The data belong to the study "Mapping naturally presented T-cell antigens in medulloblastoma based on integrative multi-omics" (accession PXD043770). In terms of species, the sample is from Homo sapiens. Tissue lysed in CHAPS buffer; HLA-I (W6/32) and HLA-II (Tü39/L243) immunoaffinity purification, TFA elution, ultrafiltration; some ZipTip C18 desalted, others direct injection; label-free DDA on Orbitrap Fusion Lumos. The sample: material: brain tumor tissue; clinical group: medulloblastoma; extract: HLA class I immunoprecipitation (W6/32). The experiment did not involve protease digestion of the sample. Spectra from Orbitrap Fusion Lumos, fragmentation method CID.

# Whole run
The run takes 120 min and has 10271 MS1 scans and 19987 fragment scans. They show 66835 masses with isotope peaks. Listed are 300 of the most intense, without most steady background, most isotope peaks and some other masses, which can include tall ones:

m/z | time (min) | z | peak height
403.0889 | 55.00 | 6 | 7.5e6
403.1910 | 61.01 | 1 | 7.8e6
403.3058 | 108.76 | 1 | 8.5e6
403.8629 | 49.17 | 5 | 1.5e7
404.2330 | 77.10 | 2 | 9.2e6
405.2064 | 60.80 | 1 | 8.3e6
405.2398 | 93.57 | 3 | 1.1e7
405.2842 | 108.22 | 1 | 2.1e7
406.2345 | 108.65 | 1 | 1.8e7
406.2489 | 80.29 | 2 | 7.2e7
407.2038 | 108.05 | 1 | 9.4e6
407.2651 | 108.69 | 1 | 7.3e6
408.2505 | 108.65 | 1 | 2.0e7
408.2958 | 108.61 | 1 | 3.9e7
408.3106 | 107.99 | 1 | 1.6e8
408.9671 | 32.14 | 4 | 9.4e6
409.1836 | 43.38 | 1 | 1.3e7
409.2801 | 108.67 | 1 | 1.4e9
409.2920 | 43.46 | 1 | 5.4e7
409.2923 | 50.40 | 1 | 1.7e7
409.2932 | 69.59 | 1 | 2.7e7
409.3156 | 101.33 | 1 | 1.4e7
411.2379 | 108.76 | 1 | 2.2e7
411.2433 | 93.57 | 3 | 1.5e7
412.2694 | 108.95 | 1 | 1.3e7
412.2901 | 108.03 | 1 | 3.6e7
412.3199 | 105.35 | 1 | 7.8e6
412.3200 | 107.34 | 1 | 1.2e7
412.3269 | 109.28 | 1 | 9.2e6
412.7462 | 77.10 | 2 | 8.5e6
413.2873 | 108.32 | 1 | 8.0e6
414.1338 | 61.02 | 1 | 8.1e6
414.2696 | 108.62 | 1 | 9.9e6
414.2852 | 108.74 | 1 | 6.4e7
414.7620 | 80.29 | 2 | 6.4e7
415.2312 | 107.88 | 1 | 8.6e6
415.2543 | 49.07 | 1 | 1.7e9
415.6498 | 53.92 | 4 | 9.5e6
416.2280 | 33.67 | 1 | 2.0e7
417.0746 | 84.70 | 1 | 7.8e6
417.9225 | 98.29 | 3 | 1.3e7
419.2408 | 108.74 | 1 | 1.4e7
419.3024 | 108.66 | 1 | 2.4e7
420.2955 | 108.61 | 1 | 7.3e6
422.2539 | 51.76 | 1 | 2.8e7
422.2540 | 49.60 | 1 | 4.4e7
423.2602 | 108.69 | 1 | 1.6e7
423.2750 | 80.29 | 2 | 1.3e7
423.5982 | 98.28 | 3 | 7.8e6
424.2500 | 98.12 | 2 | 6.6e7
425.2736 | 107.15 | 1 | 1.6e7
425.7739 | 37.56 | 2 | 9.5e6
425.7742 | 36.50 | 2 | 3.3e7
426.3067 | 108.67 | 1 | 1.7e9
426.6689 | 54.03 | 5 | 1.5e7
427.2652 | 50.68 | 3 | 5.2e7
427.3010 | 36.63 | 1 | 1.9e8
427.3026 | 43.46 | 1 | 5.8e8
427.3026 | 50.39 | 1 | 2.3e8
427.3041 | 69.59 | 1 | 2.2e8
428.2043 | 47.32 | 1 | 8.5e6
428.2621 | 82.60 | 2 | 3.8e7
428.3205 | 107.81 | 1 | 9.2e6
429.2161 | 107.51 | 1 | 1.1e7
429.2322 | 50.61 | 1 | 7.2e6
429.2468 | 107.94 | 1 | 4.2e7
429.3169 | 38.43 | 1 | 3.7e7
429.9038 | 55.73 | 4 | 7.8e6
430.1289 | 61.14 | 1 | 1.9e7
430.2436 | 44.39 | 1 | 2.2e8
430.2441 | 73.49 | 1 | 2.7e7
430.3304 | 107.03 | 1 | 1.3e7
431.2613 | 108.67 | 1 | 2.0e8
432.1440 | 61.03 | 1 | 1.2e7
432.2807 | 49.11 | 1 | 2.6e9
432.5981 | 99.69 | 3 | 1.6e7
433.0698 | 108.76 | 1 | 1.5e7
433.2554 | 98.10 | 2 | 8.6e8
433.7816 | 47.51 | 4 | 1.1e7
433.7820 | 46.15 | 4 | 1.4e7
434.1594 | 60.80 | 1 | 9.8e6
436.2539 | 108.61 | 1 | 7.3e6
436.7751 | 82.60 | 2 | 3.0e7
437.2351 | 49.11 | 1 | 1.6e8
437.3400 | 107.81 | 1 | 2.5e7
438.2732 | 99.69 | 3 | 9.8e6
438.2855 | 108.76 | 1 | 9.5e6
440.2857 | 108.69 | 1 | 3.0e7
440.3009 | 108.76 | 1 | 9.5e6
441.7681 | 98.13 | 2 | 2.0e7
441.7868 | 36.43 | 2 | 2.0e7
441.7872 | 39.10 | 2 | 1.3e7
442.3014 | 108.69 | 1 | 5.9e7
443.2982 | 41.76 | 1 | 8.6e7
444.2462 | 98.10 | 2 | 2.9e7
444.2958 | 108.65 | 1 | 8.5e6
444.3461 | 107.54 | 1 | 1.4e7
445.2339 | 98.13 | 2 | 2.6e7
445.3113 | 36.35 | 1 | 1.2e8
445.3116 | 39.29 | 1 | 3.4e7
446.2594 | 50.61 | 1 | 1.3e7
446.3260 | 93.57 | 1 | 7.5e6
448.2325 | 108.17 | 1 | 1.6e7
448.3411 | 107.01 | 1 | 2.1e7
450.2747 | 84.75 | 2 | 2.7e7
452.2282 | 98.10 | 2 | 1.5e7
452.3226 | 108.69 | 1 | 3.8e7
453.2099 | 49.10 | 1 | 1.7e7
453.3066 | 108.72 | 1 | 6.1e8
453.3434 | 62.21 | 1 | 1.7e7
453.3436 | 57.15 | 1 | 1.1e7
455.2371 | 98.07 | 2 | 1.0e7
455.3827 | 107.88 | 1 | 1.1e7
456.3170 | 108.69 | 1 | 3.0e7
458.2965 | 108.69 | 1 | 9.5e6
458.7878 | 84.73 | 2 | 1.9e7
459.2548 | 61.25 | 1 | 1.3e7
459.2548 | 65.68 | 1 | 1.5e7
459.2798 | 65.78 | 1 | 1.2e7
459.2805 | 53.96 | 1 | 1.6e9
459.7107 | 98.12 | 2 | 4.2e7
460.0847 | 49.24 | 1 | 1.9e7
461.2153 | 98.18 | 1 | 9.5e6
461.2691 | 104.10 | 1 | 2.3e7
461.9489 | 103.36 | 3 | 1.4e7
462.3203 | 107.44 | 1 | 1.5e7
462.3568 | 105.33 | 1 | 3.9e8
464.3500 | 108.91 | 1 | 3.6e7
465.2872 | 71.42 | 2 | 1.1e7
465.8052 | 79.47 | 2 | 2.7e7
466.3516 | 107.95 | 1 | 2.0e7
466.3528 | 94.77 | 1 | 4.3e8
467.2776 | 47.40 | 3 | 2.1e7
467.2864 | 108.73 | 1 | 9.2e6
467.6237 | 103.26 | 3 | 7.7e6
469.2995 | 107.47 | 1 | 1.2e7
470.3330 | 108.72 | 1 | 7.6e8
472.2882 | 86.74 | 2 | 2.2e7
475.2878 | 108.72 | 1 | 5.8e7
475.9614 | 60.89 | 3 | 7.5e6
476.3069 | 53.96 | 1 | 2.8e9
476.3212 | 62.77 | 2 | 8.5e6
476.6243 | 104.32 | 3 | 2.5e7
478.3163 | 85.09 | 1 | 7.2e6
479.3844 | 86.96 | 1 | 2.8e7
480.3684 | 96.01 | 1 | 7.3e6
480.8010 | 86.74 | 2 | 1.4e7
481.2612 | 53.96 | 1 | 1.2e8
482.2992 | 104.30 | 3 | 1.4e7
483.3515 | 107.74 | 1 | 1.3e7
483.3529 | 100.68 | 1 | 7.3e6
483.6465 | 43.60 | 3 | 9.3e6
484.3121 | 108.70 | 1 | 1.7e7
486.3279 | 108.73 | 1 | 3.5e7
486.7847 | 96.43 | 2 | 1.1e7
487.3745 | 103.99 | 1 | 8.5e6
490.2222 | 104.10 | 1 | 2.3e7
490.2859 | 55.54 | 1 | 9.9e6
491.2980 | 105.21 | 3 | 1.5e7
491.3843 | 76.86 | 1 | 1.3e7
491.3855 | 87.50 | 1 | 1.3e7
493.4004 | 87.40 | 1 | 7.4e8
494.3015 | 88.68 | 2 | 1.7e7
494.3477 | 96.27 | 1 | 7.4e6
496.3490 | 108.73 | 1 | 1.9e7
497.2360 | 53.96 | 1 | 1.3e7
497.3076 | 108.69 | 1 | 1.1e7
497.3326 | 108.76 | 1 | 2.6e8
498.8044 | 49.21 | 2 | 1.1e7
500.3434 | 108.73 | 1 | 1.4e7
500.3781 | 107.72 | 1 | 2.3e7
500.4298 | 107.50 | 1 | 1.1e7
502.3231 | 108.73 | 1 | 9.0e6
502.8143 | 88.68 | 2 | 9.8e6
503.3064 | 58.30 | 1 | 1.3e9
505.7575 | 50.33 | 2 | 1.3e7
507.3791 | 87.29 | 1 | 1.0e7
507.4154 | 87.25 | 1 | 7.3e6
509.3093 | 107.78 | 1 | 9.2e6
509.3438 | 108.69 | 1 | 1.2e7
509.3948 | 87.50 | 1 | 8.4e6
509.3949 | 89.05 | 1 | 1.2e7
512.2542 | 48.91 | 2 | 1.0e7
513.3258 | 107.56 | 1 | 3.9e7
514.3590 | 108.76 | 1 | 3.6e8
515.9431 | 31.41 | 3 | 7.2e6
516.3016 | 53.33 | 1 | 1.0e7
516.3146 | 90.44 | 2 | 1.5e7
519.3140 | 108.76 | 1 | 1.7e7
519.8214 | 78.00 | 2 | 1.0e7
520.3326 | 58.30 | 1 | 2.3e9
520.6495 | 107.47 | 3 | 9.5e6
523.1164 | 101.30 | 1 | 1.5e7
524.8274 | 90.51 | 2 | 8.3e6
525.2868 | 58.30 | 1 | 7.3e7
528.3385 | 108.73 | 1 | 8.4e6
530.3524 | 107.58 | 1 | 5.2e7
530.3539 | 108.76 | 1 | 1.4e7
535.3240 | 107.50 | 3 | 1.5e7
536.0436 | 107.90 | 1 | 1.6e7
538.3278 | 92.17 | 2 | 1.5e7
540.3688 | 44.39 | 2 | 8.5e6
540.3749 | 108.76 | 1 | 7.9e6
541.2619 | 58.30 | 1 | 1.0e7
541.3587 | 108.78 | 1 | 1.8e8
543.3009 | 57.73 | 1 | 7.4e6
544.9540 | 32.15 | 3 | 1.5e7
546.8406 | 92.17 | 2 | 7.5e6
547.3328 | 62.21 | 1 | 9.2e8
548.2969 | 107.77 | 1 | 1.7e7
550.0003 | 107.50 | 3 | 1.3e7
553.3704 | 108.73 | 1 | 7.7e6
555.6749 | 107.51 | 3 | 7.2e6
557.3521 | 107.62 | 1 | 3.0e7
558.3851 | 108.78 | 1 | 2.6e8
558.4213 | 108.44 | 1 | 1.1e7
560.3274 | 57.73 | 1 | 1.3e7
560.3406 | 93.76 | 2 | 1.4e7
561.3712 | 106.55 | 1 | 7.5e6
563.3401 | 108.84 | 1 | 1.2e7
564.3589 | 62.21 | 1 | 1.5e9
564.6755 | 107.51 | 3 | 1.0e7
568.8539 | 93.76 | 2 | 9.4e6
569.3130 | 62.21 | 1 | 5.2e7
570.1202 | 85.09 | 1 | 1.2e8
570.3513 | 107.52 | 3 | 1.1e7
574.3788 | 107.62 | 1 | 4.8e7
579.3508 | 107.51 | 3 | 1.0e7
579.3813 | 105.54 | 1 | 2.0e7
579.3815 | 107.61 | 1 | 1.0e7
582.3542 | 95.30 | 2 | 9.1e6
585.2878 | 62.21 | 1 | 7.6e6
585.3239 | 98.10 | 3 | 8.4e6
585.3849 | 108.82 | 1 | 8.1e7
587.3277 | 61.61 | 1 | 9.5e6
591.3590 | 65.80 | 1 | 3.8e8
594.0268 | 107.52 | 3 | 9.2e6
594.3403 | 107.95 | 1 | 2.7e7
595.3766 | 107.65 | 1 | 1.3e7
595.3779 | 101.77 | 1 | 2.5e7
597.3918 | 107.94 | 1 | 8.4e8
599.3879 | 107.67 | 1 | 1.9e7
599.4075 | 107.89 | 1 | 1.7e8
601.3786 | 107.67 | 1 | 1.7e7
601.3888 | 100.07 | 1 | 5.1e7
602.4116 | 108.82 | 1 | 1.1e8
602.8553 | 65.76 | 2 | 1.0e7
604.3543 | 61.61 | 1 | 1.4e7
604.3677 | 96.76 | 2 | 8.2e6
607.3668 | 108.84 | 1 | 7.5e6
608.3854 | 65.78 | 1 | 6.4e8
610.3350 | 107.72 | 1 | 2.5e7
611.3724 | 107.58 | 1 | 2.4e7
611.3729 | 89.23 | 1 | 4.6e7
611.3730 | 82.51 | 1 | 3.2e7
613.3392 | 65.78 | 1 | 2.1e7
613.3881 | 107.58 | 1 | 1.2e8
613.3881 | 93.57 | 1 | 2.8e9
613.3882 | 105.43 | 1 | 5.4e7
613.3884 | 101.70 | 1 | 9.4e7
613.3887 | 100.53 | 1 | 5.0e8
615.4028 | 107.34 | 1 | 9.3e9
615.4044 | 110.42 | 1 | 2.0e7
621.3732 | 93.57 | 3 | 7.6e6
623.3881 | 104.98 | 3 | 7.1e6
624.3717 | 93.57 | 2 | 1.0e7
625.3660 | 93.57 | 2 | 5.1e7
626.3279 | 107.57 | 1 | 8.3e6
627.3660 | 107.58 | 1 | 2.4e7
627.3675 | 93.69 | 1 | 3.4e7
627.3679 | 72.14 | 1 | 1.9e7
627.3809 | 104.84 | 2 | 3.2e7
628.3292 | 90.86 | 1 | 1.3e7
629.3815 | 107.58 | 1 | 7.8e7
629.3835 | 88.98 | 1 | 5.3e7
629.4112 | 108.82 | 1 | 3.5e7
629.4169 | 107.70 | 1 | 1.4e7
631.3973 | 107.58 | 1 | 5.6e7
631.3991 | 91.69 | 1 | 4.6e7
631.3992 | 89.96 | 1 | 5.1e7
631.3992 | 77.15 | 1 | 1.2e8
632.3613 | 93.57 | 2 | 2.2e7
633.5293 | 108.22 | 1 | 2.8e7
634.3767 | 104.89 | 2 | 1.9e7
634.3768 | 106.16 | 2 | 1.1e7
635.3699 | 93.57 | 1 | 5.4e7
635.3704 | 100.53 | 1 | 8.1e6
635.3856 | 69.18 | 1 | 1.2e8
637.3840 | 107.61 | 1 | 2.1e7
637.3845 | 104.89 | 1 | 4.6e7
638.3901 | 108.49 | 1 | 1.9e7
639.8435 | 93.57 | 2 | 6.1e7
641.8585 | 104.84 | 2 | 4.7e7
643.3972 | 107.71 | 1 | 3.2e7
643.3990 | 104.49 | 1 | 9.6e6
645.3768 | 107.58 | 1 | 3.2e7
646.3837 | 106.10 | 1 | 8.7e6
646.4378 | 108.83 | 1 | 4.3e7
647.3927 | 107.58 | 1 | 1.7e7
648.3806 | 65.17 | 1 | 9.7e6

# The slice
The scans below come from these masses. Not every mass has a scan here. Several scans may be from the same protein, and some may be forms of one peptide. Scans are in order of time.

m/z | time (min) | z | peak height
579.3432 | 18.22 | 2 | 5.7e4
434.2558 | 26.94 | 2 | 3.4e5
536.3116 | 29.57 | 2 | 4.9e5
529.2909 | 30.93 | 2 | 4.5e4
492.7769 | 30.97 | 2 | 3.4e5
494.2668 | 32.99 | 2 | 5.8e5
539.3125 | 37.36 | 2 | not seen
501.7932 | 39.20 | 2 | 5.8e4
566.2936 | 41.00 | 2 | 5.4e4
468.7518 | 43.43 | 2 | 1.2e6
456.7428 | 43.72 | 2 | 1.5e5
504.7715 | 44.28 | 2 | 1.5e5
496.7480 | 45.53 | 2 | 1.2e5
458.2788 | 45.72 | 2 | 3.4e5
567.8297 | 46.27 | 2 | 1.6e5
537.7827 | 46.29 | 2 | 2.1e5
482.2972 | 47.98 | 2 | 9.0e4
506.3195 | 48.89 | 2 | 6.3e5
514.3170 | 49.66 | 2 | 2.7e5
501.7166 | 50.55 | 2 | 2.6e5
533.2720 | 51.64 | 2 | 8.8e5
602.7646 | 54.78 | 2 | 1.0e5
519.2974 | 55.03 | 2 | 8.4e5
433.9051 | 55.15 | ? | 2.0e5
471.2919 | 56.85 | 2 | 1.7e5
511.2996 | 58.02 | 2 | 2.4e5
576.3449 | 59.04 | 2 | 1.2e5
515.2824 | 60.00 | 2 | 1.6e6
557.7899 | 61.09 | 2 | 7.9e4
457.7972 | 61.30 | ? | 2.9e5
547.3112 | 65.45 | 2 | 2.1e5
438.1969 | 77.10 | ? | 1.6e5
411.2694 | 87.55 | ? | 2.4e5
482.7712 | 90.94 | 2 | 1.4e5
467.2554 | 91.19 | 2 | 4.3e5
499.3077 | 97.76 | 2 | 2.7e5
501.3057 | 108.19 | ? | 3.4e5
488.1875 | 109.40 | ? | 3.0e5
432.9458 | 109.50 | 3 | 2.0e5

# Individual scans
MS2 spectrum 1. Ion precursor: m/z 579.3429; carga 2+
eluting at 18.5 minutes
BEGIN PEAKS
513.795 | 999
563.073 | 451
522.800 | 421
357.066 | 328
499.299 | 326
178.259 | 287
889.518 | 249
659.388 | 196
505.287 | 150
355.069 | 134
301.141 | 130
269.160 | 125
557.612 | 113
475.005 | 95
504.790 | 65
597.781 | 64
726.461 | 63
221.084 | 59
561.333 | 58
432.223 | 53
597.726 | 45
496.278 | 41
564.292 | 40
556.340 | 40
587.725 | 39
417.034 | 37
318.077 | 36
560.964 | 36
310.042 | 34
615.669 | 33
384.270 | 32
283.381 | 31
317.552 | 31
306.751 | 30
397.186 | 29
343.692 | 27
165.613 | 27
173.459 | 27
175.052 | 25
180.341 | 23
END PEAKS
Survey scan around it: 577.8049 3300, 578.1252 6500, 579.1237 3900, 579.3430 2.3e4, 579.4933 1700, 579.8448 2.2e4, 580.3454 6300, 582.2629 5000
What each peak is:
269.160  y_2
384.270  b_3
432.223  y_3
499.299  b_4
504.790  b_8-18^2
505.287  b_8-17^2
513.795  b_8^2
659.388  y_5
726.461  b_6
889.518  b_7
Candidate peptides:
1. RVKDKVYHL, firm

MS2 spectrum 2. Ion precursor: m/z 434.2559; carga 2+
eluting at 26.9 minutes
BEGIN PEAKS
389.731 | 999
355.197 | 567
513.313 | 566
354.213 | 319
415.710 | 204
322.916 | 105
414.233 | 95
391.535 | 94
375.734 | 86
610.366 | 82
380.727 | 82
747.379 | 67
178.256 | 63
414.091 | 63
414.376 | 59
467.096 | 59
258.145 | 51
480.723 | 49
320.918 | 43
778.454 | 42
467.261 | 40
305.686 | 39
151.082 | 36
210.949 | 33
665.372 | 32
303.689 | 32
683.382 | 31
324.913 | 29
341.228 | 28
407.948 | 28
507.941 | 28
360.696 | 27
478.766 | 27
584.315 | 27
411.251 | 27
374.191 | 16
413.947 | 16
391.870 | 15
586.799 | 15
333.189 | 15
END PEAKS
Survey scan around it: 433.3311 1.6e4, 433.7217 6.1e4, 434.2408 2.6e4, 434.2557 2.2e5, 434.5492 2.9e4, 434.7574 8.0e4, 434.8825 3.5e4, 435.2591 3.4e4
What each peak is:
258.145  y_3
305.686  b_6^2
333.189  y_7-18^2
341.228  b_3
354.213  b_7^2
355.197  y_4
380.727  b_8-18^2
389.731  b_8^2
513.313  b_5
610.366  b_6
665.372  y_7-18
683.382  y_7
778.454  b_8
Candidate peptides:
1. ALRTAPPAA, firm

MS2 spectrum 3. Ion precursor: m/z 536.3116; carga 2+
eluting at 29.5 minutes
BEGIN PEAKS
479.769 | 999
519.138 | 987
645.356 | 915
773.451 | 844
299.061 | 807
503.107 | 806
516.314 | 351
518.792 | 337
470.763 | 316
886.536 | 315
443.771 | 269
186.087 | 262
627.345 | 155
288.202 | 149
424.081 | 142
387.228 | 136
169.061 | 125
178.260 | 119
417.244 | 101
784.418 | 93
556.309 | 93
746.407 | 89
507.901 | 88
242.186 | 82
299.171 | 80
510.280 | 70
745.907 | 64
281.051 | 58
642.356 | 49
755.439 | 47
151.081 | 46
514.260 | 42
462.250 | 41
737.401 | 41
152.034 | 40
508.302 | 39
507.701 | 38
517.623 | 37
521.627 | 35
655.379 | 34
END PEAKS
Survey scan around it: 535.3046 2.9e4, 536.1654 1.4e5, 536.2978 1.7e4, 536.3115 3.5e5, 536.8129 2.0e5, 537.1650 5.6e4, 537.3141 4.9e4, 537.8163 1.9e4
What each peak is:
169.061  b_2-17
186.087  b_2
242.186  int IK
288.202  y_2
299.171  b_3
387.228  y_6^2
417.244  y_3
443.771  y_7^2
462.250  b_8-17^2
470.763  b_8^2
514.260  int EVER
516.314  y_4
556.309  b_5
627.345  y_5-18
645.356  y_5
655.379  b_6
755.439  y_6-18
773.451  y_6
784.418  b_7
886.536  y_7
Candidate peptides:
1. GQIKEVERI, firm

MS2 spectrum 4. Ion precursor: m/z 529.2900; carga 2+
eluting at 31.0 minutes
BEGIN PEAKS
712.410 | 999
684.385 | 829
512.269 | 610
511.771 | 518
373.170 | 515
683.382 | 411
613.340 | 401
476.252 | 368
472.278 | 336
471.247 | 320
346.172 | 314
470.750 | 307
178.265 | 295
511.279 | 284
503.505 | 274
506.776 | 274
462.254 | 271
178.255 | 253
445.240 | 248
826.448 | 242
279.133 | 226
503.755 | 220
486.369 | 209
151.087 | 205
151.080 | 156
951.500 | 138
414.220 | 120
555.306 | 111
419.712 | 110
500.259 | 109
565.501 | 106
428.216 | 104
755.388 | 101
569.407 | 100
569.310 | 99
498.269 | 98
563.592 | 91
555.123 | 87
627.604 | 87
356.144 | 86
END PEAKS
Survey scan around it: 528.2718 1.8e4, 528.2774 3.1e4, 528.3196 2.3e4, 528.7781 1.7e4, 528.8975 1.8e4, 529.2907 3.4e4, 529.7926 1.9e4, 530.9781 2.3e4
What each peak is:
346.172  y_3
428.216  y_4-17
445.240  y_4
470.750  b_8^2
500.259  b_4
613.340  b_5
712.410  b_6
826.448  b_7
Candidate peptides:
1. RQNTLVNNV, firm

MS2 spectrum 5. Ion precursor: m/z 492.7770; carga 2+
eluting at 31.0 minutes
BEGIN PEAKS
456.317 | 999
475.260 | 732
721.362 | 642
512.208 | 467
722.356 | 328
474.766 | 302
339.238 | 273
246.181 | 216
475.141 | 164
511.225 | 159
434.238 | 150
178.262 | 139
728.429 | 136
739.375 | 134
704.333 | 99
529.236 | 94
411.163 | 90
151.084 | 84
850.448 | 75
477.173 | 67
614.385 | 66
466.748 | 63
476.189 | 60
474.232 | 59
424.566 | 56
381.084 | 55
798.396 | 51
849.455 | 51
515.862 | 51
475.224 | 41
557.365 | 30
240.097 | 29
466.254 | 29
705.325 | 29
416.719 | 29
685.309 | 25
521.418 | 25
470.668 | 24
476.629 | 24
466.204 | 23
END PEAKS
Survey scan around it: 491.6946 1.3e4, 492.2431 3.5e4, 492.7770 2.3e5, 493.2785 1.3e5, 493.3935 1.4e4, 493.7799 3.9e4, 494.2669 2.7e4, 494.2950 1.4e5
What each peak is:
240.097  b_2-17
246.181  y_2
339.238  int PLK
411.163  b_4-17
434.238  b_8^2
456.317  y_4
511.225  b_5-18
512.208  b_5-17
529.236  b_5
557.365  y_5
614.385  y_6
721.362  b_7-18
728.429  y_7
739.375  b_7
849.455  b_8-18
850.448  b_8-17
Candidate peptides:
1. QQNGTPLKV, firm

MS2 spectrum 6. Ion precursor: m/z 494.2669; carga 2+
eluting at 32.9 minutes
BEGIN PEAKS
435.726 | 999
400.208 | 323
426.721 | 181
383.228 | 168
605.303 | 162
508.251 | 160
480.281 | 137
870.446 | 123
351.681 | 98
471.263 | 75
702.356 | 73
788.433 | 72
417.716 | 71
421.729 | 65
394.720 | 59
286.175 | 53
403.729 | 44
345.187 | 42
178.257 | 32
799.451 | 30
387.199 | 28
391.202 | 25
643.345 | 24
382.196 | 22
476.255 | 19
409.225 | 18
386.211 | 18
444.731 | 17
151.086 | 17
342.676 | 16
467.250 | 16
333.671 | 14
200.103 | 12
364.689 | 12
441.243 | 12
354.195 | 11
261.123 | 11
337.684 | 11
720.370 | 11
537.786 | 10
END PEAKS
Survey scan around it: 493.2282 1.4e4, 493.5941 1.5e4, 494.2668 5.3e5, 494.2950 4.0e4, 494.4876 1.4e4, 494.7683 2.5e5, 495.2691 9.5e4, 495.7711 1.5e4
What each peak is:
261.123  int YP
286.175  y_3
342.676  b_6-18^2
345.187  b_3
351.681  b_6^2
383.228  y_4
391.202  b_7-18^2
400.208  b_7^2
426.721  b_8-18^2
435.726  b_8^2
480.281  y_5
508.251  b_4
605.303  b_5
643.345  y_6
702.356  b_6
799.451  y_7
870.446  b_8
Candidate peptides:
1. STRYPPPAV, firm

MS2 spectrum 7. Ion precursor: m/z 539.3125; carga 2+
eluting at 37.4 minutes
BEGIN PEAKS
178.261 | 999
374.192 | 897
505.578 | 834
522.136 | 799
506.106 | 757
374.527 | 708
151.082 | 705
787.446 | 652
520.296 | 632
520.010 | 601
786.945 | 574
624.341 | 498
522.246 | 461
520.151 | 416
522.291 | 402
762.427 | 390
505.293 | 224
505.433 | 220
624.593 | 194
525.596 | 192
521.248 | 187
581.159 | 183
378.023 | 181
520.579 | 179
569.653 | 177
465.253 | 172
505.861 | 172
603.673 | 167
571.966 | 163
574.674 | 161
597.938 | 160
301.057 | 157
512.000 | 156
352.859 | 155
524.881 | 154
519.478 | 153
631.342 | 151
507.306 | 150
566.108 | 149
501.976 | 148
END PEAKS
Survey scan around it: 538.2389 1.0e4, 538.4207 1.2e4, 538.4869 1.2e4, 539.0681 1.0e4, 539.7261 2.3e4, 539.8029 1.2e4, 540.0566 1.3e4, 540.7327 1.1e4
What each peak is: none made
Candidate peptides: unknown

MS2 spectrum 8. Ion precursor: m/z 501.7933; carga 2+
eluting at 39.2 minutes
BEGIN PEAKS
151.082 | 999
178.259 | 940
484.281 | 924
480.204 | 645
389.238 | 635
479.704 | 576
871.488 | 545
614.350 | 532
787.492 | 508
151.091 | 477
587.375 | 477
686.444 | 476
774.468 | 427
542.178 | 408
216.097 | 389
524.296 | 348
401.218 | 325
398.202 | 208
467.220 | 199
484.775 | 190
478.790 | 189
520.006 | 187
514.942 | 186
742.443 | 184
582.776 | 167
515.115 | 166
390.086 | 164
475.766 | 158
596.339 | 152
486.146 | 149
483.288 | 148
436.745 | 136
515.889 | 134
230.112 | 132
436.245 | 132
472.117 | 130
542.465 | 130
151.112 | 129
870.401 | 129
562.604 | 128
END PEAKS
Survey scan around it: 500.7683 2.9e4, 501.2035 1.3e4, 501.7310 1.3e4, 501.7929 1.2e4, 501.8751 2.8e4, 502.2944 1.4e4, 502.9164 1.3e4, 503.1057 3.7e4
What each peak is:
216.097  b_2
389.238  y_3
398.202  b_4-18
436.245  b_8^2
436.745  b_8^2 isotope
587.375  y_5
596.339  b_6-18
614.350  b_6
686.444  y_6
742.443  b_7
787.492  y_7
871.488  b_8
Candidate peptides:
1. SQTVVVKEI, firm

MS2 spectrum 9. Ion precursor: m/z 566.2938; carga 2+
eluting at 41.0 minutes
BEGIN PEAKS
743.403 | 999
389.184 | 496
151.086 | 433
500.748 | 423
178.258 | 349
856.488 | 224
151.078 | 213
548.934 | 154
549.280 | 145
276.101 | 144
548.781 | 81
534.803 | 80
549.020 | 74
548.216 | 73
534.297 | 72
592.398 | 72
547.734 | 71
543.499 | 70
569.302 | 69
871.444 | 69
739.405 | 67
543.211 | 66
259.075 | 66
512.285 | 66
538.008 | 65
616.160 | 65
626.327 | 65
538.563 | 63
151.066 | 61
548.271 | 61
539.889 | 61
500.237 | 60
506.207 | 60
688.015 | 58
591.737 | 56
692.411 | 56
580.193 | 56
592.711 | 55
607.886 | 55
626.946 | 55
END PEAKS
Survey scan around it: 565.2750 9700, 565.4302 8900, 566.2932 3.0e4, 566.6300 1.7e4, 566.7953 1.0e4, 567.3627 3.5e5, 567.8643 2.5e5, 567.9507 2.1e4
What each peak is:
259.075  b_2-17
276.101  b_2
389.184  b_3
500.748  b_8^2
534.297  p-64^2
534.803  p-64^2 isotope
743.403  y_6
856.488  y_7
871.444  b_7
Candidate peptides:
1. M[Oxidation]QLPTRQEI, good

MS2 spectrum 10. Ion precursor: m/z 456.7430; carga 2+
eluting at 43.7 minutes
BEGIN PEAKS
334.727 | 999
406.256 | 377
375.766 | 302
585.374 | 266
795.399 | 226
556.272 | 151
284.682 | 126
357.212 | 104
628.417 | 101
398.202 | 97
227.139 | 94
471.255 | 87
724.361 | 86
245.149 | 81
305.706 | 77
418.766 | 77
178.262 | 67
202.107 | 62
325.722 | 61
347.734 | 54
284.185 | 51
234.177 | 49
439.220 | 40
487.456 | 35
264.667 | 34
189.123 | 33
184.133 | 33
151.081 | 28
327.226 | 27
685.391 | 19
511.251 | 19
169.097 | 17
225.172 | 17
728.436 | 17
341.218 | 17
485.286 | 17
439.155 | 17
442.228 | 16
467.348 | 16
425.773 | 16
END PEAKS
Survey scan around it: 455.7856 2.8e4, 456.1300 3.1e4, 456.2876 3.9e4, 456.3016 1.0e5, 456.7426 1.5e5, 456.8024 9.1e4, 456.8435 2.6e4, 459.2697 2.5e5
What each peak is:
189.123  y_2
357.212  y_4
442.228  b_4
471.255  y_5
556.272  b_5
724.361  b_7
795.399  b_8
Candidate peptides:
1. AQLENPAAV, firm

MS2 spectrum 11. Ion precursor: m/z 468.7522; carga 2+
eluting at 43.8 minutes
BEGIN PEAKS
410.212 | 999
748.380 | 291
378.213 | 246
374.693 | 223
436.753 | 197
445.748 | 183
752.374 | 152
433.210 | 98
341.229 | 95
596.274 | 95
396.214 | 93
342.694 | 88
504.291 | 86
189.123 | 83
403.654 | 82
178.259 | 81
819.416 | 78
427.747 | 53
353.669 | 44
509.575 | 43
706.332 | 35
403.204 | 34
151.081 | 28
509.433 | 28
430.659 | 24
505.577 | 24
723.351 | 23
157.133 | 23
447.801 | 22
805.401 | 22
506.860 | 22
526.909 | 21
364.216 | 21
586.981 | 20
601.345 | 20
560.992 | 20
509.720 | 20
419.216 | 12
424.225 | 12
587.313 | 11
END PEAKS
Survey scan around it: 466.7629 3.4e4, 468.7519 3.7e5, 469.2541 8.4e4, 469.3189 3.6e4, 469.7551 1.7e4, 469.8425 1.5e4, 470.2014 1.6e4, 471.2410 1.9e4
What each peak is:
157.133  a_2
189.123  y_2
341.229  b_3
374.693  b_6^2
410.212  b_7^2
433.210  y_4
436.753  p-64^2
504.291  b_4
596.274  y_5
601.345  b_5
748.380  b_6
752.374  y_6
819.416  b_7
Candidate peptides:
1. ALRYPM[Oxidation]AV, firm

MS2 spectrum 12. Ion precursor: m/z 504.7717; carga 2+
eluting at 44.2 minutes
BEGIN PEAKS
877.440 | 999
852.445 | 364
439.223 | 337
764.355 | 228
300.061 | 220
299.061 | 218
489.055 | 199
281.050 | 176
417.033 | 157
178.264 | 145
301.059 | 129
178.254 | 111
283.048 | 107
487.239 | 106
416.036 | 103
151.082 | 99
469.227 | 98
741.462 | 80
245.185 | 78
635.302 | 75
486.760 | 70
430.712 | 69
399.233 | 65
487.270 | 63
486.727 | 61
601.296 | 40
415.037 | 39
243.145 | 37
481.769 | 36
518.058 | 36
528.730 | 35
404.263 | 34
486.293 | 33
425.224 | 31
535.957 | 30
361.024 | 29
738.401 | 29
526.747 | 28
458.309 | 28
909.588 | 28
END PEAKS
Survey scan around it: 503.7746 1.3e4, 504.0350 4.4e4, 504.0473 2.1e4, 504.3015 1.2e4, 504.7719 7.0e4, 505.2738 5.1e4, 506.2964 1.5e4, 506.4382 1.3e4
What each peak is:
243.145  a_3
245.185  y_2
399.233  b_4
430.712  b_8-17^2
439.223  b_8^2
601.296  b_6
738.401  y_6
764.355  b_7
852.445  y_7
877.440  b_8
Candidate peptides:
1. GVNKDSYLI, good

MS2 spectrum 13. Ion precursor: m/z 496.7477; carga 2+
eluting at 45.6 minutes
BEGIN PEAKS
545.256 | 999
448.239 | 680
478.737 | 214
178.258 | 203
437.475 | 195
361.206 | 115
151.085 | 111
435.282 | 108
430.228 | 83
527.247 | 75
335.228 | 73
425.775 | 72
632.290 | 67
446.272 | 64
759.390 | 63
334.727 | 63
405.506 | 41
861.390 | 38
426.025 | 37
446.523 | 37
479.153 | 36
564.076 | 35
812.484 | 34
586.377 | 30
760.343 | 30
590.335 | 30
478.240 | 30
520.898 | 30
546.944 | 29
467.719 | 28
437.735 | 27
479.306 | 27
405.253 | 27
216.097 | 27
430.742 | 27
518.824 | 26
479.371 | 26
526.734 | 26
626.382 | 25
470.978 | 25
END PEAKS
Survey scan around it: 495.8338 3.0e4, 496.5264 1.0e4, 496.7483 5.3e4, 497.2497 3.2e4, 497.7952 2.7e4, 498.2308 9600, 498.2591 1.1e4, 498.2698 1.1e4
What each peak is:
216.097  b_2
361.206  y_3
430.228  y_4-18
448.239  y_4
527.247  b_5-18
545.256  b_5
632.290  b_6
759.390  y_7-18
760.343  b_7
861.390  b_8
Candidate peptides:
1. SQTDLSQTI, good
2. SQTDLSQIT, speculative

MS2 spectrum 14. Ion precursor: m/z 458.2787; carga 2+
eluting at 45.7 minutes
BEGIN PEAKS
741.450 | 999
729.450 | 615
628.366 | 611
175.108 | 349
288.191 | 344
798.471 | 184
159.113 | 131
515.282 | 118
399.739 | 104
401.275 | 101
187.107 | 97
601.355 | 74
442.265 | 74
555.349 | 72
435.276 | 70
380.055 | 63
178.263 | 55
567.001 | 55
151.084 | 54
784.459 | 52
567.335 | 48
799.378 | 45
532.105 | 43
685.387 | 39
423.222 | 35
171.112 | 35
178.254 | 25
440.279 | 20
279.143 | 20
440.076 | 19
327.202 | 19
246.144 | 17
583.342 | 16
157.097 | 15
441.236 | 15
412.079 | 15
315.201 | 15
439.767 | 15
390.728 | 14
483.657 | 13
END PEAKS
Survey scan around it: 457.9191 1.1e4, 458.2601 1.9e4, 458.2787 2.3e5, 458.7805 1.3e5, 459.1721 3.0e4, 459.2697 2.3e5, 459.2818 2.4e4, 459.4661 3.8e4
What each peak is:
157.097  y_2-18
159.113  a_2
171.112  int IG
175.108  y_2
187.107  b_2
288.191  y_3
315.201  b_3
399.739  b_8^2
401.275  y_4
442.265  int KEAI
515.282  b_5
583.342  y_6-18
601.355  y_6
628.366  b_6
729.450  y_7
741.450  b_7
798.471  b_8
Candidate peptides:
1. SVKEAIIGV, firm

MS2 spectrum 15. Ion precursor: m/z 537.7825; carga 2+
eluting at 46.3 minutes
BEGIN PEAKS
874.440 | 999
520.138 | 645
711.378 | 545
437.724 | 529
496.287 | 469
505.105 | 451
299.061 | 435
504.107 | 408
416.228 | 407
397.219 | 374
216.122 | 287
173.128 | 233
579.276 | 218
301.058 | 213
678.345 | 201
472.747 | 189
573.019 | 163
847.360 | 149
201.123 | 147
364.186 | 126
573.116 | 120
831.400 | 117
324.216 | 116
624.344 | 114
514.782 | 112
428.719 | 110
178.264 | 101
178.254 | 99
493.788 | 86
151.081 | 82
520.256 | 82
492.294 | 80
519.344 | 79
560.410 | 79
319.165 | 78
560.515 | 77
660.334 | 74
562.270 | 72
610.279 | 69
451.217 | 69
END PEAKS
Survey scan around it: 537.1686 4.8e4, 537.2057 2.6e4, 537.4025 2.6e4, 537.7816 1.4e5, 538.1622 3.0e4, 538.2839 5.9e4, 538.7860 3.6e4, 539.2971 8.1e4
What each peak is:
173.128  a_2
201.123  b_2
364.186  b_3
397.219  y_3
428.719  y_7-18^2
437.724  y_7^2
451.217  b_4
496.287  y_4
579.276  b_5
624.344  y_5
660.334  b_6-18
678.345  b_6
711.378  y_6
874.440  y_7
Candidate peptides:
1. SLYSQVHQI, firm

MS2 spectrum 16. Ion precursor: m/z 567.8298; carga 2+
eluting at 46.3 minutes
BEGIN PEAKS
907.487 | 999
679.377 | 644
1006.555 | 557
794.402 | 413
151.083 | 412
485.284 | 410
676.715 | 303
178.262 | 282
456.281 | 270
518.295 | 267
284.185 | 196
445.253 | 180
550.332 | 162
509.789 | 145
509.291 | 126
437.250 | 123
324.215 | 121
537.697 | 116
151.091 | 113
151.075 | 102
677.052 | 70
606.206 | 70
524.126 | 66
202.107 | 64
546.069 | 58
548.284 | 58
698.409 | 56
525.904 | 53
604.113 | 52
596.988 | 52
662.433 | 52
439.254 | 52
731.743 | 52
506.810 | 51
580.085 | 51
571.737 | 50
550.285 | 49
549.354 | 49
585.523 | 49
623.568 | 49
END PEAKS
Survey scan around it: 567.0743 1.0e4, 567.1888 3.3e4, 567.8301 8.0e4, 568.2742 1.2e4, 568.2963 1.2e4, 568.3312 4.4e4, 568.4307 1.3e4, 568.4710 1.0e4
What each peak is:
437.250  y_3
439.254  b_4-17
456.281  b_4
509.291  b_8^2
509.789  b_8^2 isotope
550.332  y_4
679.377  y_5
698.409  b_6
794.402  y_6
907.487  y_7
1006.555  y_8
Candidate peptides:
1. KVIDEIYRV, firm

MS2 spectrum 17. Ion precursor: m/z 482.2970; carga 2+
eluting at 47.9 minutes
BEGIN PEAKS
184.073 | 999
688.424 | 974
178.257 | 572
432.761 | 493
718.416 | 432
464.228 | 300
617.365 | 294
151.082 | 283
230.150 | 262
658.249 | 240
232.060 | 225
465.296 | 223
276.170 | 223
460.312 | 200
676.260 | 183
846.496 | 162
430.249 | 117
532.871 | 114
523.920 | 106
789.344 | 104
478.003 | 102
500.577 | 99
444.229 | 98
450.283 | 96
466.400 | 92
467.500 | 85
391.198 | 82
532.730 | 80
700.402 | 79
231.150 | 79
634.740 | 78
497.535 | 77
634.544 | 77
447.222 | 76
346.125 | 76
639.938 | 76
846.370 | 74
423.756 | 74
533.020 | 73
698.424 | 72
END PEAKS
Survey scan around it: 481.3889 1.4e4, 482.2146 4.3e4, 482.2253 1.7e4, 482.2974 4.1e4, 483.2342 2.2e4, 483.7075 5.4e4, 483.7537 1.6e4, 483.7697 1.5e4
What each peak is:
276.170  b_2
391.198  b_3
423.756  b_7^2
460.312  y_4
617.365  b_5
688.424  y_6
700.402  b_6-18
718.416  b_6
Candidate peptides:
1. FKDIITKV, firm

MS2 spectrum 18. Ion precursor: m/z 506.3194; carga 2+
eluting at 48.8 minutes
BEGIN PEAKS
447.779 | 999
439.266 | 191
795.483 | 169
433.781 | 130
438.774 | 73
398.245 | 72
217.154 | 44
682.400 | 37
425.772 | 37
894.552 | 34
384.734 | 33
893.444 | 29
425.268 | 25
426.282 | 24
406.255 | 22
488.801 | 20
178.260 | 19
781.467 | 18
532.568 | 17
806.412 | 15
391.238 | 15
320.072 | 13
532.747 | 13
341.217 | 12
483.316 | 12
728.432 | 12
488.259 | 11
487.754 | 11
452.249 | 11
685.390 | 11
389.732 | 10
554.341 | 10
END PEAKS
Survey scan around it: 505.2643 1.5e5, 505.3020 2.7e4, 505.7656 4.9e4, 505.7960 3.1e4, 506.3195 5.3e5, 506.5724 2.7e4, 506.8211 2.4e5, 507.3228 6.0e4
What each peak is:
217.154  y_2
341.217  int QLV
389.732  b_7-17^2
398.245  b_7^2
426.282  b_4
438.774  b_8-18^2
439.266  b_8-17^2
447.779  b_8^2
554.341  b_5
682.400  b_6
795.483  b_7
894.552  b_8
Candidate peptides:
1. GVLRQQLVV, firm

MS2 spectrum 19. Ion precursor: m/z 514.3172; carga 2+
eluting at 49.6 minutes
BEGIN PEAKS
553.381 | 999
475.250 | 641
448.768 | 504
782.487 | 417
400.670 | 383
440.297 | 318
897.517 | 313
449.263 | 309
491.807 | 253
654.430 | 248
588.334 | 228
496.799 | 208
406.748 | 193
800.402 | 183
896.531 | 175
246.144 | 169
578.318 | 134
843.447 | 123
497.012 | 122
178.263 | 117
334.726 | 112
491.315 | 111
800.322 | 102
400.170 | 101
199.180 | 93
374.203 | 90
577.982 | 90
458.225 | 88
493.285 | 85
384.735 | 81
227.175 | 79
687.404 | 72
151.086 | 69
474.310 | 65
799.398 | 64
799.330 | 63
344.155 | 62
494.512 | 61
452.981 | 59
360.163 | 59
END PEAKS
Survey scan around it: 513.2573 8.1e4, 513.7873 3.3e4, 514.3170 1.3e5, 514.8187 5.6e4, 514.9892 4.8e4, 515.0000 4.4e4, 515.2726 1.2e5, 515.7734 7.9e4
What each peak is:
246.144  y_2
344.155  int TQN
374.203  y_3
440.297  b_4
448.768  b_8^2
458.225  y_4-17
475.250  y_4
553.381  b_5
588.334  y_5
654.430  b_6
687.404  y_6
782.487  b_7
896.531  b_8
Candidate peptides:
1. RLAVITQNI, firm

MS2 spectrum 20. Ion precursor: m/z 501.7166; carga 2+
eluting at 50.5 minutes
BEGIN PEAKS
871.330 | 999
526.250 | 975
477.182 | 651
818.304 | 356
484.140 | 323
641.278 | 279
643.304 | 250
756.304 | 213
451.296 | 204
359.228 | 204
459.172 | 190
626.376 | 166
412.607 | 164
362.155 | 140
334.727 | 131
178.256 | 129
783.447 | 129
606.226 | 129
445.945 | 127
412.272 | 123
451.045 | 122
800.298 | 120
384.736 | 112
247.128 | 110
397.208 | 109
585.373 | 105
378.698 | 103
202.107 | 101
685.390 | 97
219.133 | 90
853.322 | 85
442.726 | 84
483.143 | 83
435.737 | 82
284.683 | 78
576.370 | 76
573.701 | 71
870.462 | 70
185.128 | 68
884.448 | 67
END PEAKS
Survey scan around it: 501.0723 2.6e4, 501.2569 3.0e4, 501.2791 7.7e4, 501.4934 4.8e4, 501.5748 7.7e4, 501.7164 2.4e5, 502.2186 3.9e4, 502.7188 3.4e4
What each peak is:
185.128  b_2
247.128  y_2
362.155  y_3
397.208  b_4
459.172  y_4-18
477.182  y_4
526.250  b_5
606.226  y_5
641.278  b_6
756.304  b_7
800.298  y_7-18
818.304  y_7
853.322  b_8-18
871.330  b_8
Candidate peptides:
1. ALPDEDDDL, firm

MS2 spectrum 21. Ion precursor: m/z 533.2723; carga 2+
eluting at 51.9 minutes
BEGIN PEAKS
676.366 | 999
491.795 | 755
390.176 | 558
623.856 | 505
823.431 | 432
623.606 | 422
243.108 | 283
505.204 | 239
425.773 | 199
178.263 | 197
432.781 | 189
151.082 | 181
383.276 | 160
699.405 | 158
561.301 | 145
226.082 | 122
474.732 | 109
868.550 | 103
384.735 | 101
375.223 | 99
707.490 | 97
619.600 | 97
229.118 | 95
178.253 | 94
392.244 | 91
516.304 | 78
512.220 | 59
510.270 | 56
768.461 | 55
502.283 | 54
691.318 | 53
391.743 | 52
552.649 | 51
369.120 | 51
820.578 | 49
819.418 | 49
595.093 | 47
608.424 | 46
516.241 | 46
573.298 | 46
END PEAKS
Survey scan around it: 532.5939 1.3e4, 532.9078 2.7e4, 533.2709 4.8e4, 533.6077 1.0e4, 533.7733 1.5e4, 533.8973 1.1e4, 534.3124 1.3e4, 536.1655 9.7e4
What each peak is:
226.082  b_2-17
229.118  y_2-18
243.108  b_2
375.223  y_3
390.176  b_3
474.732  b_8^2
561.301  y_5-18
676.366  y_6
691.318  b_6
819.418  b_7
823.431  y_7
Candidate peptides:
1. NQFPGFKEV, firm

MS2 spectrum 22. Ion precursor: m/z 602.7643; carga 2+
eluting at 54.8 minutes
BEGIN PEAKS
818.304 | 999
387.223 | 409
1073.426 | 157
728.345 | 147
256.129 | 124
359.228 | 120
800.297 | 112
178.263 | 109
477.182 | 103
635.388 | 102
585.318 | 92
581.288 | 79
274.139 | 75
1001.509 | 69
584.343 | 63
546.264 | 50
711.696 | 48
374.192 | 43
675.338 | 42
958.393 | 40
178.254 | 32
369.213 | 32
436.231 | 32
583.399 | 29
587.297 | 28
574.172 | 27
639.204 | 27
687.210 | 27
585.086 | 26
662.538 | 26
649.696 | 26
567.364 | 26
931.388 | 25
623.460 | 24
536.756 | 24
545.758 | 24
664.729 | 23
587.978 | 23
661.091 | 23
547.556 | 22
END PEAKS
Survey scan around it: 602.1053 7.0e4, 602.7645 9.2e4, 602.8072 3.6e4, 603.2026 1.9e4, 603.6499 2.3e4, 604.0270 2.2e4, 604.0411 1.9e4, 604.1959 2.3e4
Compared with scan 20, this peptide measures about 202.10 Da heavier. The peaks in common include scan 20's y_4 and y_7. Shifted by that mass: that scan's b_2 to 387.223 (b_4 here), b_5 to 728.345 (b_7 here), b_7 to 958.393 (b_9 here), b_8 to 1073.426 (b_10 here).
What each peak is:
256.129  b_3-18
274.139  b_3
359.228  a_4
369.213  b_4-18
387.223  b_4
477.182  y_4
581.288  b_6-18
687.210  int PDEDDD
728.345  b_7
800.297  y_7-18
818.304  y_7
931.388  y_8
958.393  b_9
1073.426  b_10
Candidate peptides:
1. TTALPDEDDDL, firm

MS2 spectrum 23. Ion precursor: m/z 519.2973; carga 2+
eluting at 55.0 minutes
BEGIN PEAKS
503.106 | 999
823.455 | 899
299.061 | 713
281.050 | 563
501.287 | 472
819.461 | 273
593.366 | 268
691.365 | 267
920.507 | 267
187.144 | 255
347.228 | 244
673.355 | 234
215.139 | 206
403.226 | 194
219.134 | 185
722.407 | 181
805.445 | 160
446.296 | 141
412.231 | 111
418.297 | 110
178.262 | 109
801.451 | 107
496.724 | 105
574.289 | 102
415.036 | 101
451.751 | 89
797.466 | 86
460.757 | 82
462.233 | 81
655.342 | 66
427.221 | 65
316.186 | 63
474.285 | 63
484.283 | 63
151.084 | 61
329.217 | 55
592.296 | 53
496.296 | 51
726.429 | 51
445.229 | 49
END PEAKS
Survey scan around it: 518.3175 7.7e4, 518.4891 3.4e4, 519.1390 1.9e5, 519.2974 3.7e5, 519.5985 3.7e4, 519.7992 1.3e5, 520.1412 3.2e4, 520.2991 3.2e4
What each peak is:
187.144  a_2
215.139  b_2
219.134  y_2
316.186  b_3
329.217  y_3-18
347.228  y_3
403.226  y_7-18^2
412.231  y_7^2
427.221  b_4-18
445.229  b_4
446.296  y_4
451.751  b_8-18^2
460.757  b_8^2
574.289  b_5-18
592.296  b_5
593.366  y_5
673.355  b_6-18
691.365  b_6
722.407  y_6
801.451  b_7-18
805.445  y_7-18
819.461  b_7
823.455  y_7
920.507  b_8
Candidate peptides:
1. TLTEFVKTV, firm

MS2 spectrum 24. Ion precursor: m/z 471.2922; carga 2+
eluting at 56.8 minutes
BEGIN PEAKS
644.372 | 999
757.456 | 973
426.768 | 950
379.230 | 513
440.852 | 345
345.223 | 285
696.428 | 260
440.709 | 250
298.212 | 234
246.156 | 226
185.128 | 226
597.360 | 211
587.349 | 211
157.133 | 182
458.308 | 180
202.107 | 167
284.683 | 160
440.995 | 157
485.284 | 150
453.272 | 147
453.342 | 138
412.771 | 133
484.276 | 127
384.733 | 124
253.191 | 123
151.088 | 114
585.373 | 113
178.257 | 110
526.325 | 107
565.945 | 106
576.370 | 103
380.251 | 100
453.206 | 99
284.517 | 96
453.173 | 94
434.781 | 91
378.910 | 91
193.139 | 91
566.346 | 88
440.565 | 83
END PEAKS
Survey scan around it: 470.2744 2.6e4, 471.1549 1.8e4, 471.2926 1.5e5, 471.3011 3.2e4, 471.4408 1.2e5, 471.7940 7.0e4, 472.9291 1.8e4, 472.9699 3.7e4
What each peak is:
157.133  a_2
185.128  b_2
246.156  y_2
298.212  b_3
345.223  y_3
379.230  y_7^2
426.768  b_8^2
458.308  y_4
484.276  b_5
587.349  y_5
597.360  b_6
644.372  y_6
696.428  b_7
757.456  y_7
Candidate peptides:
1. ALLGEIVRA, firm

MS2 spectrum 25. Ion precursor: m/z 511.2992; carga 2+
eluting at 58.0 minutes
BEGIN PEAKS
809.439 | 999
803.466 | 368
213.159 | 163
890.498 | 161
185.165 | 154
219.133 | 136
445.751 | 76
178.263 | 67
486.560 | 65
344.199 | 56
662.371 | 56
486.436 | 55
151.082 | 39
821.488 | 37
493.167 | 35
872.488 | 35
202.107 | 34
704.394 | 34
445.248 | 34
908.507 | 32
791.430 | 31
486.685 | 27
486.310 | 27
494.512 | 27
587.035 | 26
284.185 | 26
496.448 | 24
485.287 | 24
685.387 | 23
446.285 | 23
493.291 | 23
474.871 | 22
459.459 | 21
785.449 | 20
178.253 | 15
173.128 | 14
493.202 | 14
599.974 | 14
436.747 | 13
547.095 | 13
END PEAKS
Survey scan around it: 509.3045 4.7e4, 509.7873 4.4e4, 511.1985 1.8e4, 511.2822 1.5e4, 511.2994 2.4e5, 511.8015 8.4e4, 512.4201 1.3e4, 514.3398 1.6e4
What each peak is:
185.165  a_2
213.159  b_2
219.133  y_2
436.747  b_8-18^2
445.751  b_8^2
662.371  y_6
704.394  b_6
785.449  b_7-18
791.430  y_7-18
803.466  b_7
809.439  y_7
872.488  b_8-18
890.498  b_8
908.507  y_8
Candidate peptides:
1. IVFKDTVSI, firm

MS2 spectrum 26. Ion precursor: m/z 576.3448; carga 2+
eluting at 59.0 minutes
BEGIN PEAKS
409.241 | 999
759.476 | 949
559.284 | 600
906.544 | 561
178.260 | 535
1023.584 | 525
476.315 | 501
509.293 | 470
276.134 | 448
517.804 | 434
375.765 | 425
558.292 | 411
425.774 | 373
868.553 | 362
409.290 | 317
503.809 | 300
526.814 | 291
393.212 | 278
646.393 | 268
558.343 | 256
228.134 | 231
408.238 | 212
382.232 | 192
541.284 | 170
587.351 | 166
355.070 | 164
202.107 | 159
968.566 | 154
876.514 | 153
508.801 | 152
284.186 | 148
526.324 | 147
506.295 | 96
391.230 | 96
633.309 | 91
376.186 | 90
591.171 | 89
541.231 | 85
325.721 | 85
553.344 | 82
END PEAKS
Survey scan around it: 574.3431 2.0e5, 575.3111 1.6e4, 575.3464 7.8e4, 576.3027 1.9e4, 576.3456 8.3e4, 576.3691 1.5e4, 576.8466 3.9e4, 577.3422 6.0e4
What each peak is:
228.134  y_2-18
376.186  y_3-17
393.212  y_3
506.295  y_4
508.801  b_8-18^2
509.293  b_8-17^2
517.804  b_8^2
646.393  b_5
759.476  b_6
876.514  y_7
906.544  b_7
1023.584  y_8
Candidate peptides:
1. KFKELIFQV, firm

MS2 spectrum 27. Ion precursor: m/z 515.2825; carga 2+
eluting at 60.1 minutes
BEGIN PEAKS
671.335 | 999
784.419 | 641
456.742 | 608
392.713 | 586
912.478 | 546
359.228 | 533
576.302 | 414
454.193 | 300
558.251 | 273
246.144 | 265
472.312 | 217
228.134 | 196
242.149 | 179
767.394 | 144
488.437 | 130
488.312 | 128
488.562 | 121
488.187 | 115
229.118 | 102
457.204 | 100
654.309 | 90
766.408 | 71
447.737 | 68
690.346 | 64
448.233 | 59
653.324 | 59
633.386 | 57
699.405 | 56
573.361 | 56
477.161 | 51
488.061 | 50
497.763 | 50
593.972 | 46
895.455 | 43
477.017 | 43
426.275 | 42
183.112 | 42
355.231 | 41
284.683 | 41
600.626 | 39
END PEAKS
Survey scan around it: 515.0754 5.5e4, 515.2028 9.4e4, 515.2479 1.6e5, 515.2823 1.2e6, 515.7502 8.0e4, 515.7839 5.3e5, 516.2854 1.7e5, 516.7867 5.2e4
What each peak is:
228.134  b_2
229.118  y_2-17
242.149  int LQ
246.144  y_2
355.231  int LLQ
359.228  y_3
457.204  b_4
472.312  y_4
558.251  b_5
573.361  y_5
653.324  b_6-18
654.309  b_6-17
671.335  b_6
766.408  b_7-18
767.394  b_7-17
784.419  b_7
895.455  b_8-17
912.478  b_8
Candidate peptides:
1. VQNDTLLQV, good

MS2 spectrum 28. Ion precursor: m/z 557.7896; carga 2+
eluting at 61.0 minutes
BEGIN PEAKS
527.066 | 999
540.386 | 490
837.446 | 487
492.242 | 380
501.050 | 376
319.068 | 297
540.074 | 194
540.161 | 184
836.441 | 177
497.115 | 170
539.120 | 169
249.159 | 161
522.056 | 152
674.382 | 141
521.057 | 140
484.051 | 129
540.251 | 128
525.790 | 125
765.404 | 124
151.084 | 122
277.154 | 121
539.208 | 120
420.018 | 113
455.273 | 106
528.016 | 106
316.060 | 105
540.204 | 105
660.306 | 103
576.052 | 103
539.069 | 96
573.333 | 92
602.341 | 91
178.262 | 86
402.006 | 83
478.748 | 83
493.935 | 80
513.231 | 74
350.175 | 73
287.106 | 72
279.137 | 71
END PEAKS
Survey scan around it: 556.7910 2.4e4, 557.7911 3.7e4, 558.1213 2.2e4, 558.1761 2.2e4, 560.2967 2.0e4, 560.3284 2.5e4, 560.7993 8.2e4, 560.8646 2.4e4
What each peak is:
279.137  y_2
350.175  y_3
455.273  b_4
492.242  b_8^2
525.790  p-64^2
602.341  b_5
660.306  y_5
765.404  b_6
836.441  b_7
Candidate peptides:
1. RQGIFYAM[Oxidation]L, firm

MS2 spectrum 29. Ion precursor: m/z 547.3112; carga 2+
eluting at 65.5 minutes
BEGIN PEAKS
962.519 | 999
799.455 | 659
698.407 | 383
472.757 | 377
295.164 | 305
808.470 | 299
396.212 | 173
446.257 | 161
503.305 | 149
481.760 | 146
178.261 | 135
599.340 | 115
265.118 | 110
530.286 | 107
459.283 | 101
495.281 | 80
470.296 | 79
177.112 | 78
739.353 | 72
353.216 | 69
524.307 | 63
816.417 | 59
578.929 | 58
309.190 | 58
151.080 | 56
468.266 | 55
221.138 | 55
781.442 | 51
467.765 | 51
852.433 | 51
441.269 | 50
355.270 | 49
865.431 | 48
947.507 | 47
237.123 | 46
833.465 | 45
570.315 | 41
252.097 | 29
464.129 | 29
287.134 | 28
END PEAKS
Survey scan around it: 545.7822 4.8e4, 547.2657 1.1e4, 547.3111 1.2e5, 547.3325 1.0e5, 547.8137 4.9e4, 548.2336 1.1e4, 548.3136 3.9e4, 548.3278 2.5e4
What each peak is:
237.123  int TY-28
265.118  int TY
295.164  y_2
355.270  b_3
396.212  y_3
470.296  b_4
472.757  b_8-18^2
481.760  b_8^2
495.281  y_4
599.340  b_5
698.407  b_6
739.353  y_6
781.442  b_7-18
799.455  b_7
852.433  y_7
947.507  y_8-18
962.519  b_8
Candidate peptides:
1. KLLDEVTYL, firm

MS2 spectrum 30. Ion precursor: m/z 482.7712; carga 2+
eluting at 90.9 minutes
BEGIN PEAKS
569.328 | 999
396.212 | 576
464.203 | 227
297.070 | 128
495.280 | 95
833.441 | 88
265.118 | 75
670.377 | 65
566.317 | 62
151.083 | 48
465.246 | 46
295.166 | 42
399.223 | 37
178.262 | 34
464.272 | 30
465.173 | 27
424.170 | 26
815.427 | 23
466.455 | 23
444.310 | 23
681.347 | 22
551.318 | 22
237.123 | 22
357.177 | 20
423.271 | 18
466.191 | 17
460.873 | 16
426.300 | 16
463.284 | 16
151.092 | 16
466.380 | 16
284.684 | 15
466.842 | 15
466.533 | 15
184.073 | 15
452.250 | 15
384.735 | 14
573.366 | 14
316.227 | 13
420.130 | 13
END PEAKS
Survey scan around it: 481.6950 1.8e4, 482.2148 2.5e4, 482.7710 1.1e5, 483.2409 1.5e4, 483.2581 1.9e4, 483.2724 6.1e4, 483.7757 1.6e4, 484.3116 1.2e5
What each peak is:
237.123  int TY-28
265.118  int TY
295.166  y_2
396.212  y_3
399.223  b_4
452.250  b_5-18
495.280  y_4
551.318  b_6-18
566.317  y_5
569.328  b_6
670.377  b_7
681.347  y_6
815.427  b_8-18
833.441  b_8
Candidate peptides:
1. GLLDAVTYL, firm

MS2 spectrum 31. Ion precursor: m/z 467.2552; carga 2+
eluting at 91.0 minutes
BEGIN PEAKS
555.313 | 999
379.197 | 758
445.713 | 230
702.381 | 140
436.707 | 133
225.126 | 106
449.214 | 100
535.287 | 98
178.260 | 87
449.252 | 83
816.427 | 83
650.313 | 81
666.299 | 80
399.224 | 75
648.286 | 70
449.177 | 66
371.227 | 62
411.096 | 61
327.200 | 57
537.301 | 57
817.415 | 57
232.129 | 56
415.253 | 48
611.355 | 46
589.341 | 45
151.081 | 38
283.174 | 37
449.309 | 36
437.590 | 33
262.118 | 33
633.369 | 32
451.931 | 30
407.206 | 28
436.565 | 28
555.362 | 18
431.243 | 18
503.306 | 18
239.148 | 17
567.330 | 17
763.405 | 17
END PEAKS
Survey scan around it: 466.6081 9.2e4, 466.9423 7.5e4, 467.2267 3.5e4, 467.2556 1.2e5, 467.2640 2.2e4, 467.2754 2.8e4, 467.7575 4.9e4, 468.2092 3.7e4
What each peak is:
232.129  y_2
262.118  int FN
371.227  a_4
379.197  y_3
399.224  b_4
535.287  y_5
537.301  b_6-18
555.313  b_6
650.313  y_6
702.381  b_7
763.405  y_7
816.427  b_8
Candidate peptides:
1. GLLDGVFNV, firm

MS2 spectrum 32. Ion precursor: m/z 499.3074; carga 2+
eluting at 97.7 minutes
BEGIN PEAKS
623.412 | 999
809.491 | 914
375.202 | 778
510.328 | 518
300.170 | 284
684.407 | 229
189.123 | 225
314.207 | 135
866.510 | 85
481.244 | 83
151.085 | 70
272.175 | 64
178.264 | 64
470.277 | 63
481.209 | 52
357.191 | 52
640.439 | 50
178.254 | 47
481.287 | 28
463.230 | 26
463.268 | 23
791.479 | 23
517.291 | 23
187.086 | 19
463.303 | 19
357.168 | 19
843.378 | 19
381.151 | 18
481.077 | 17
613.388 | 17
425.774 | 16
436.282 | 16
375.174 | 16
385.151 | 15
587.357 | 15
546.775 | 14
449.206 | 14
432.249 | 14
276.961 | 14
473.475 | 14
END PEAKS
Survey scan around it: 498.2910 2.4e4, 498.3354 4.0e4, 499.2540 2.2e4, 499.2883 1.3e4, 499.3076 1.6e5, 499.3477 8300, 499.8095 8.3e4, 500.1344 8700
What each peak is:
189.123  y_2
272.175  int LW-28
300.170  int LW
314.207  b_3
357.191  y_3-18
375.202  y_3
470.277  y_4-18
510.328  b_5
587.357  y_5
623.412  b_6
684.407  y_6
791.479  b_7-18
809.491  b_7
866.510  b_8
Candidate peptides:
1. LLSPVLWGL, firm

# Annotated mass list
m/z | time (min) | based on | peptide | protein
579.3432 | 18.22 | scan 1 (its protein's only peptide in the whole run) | RVKDKVYHL | LMO2 (rests on one peptide)
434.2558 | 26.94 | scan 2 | ALRTAPPAA | SOX18
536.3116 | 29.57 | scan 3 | GQIKEVERI | CLTC (or a close relative)
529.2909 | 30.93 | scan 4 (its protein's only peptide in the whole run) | RQNTLVNNV | RAB30 (rests on one peptide)
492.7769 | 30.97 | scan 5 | QQNGTPLKV | PRRC2B
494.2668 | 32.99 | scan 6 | STRYPPPAV | COL6A3
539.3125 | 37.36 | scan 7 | unlabelled | -
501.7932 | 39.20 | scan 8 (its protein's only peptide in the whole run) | SQTVVVKEI | PODXL (rests on one peptide)
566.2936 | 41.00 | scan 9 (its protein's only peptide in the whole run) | M[Oxidation]QLPTRQEI | EIF3B (rests on one peptide)
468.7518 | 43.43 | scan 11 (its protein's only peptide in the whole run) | ALRYPM[Oxidation]AV | RPL36 (rests on one peptide)
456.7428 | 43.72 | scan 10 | AQLENPAAV | GBP4
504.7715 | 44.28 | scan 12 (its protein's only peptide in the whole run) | GVNKDSYLI | PSMC3 (rests on one peptide)
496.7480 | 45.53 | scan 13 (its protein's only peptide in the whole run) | SQTDLSQTI | TOR1AIP1 (rests on one peptide)
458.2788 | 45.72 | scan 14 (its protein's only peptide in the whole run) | SVKEAIIGV | MRTFB (rests on one peptide)
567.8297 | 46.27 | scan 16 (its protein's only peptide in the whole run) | KVIDEIYRV | FBXO28 (rests on one peptide)
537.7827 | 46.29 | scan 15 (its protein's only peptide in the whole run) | SLYSQVHQI | MED12 (rests on one peptide)
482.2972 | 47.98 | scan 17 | FKDIITKV | CLTC (or a close relative)
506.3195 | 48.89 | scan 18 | GVLRQQLVV | KLHL9 (or a close relative)
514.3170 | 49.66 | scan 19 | RLAVITQNI | ABCB1
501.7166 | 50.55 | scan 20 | ALPDEDDDL | RAN
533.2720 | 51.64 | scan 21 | NQFPGFKEV | SNRPB2 (or a close relative)
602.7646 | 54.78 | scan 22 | TTALPDEDDDL | RAN
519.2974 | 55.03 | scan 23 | TLTEFVKTV | ADGRL4
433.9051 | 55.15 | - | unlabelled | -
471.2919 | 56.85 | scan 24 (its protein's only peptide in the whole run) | ALLGEIVRA | RASIP1 (rests on one peptide)
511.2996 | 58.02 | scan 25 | IVFKDTVSI | PTPRZ1
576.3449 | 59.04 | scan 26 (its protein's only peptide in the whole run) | KFKELIFQV | RIT2 (rests on one peptide)
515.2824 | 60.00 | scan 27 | VQNDTLLQV | H1-10
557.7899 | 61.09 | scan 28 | RQGIFYAM[Oxidation]L | WLS
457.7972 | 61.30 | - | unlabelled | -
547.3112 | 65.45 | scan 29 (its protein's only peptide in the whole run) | KLLDEVTYL | CYP2J2 (rests on one peptide)
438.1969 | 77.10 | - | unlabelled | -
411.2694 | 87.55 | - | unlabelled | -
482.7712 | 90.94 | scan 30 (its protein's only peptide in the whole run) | GLLDAVTYL | PLA2G4C (rests on one peptide)
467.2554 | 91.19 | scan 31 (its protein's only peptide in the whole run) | GLLDGVFNV | CARNS1 (rests on one peptide)
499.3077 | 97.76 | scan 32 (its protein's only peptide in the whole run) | LLSPVLWGL | GRIA2 (rests on one peptide)
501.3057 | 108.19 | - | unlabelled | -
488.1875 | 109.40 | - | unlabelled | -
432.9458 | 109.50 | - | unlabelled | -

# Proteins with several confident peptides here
- Scans 3 and 17: 2 peptides of Clathrin heavy chain 1 (CLTC, Q00610). These scans cover residues 739-747 and 1391-1398 of its 1675 residues. Each could also come from a close relative.
- Scans 20 and 22: 2 peptides of GTP-binding nuclear protein Ran (RAN, P62826). These scans cover residues 206-216 of its 216 residues.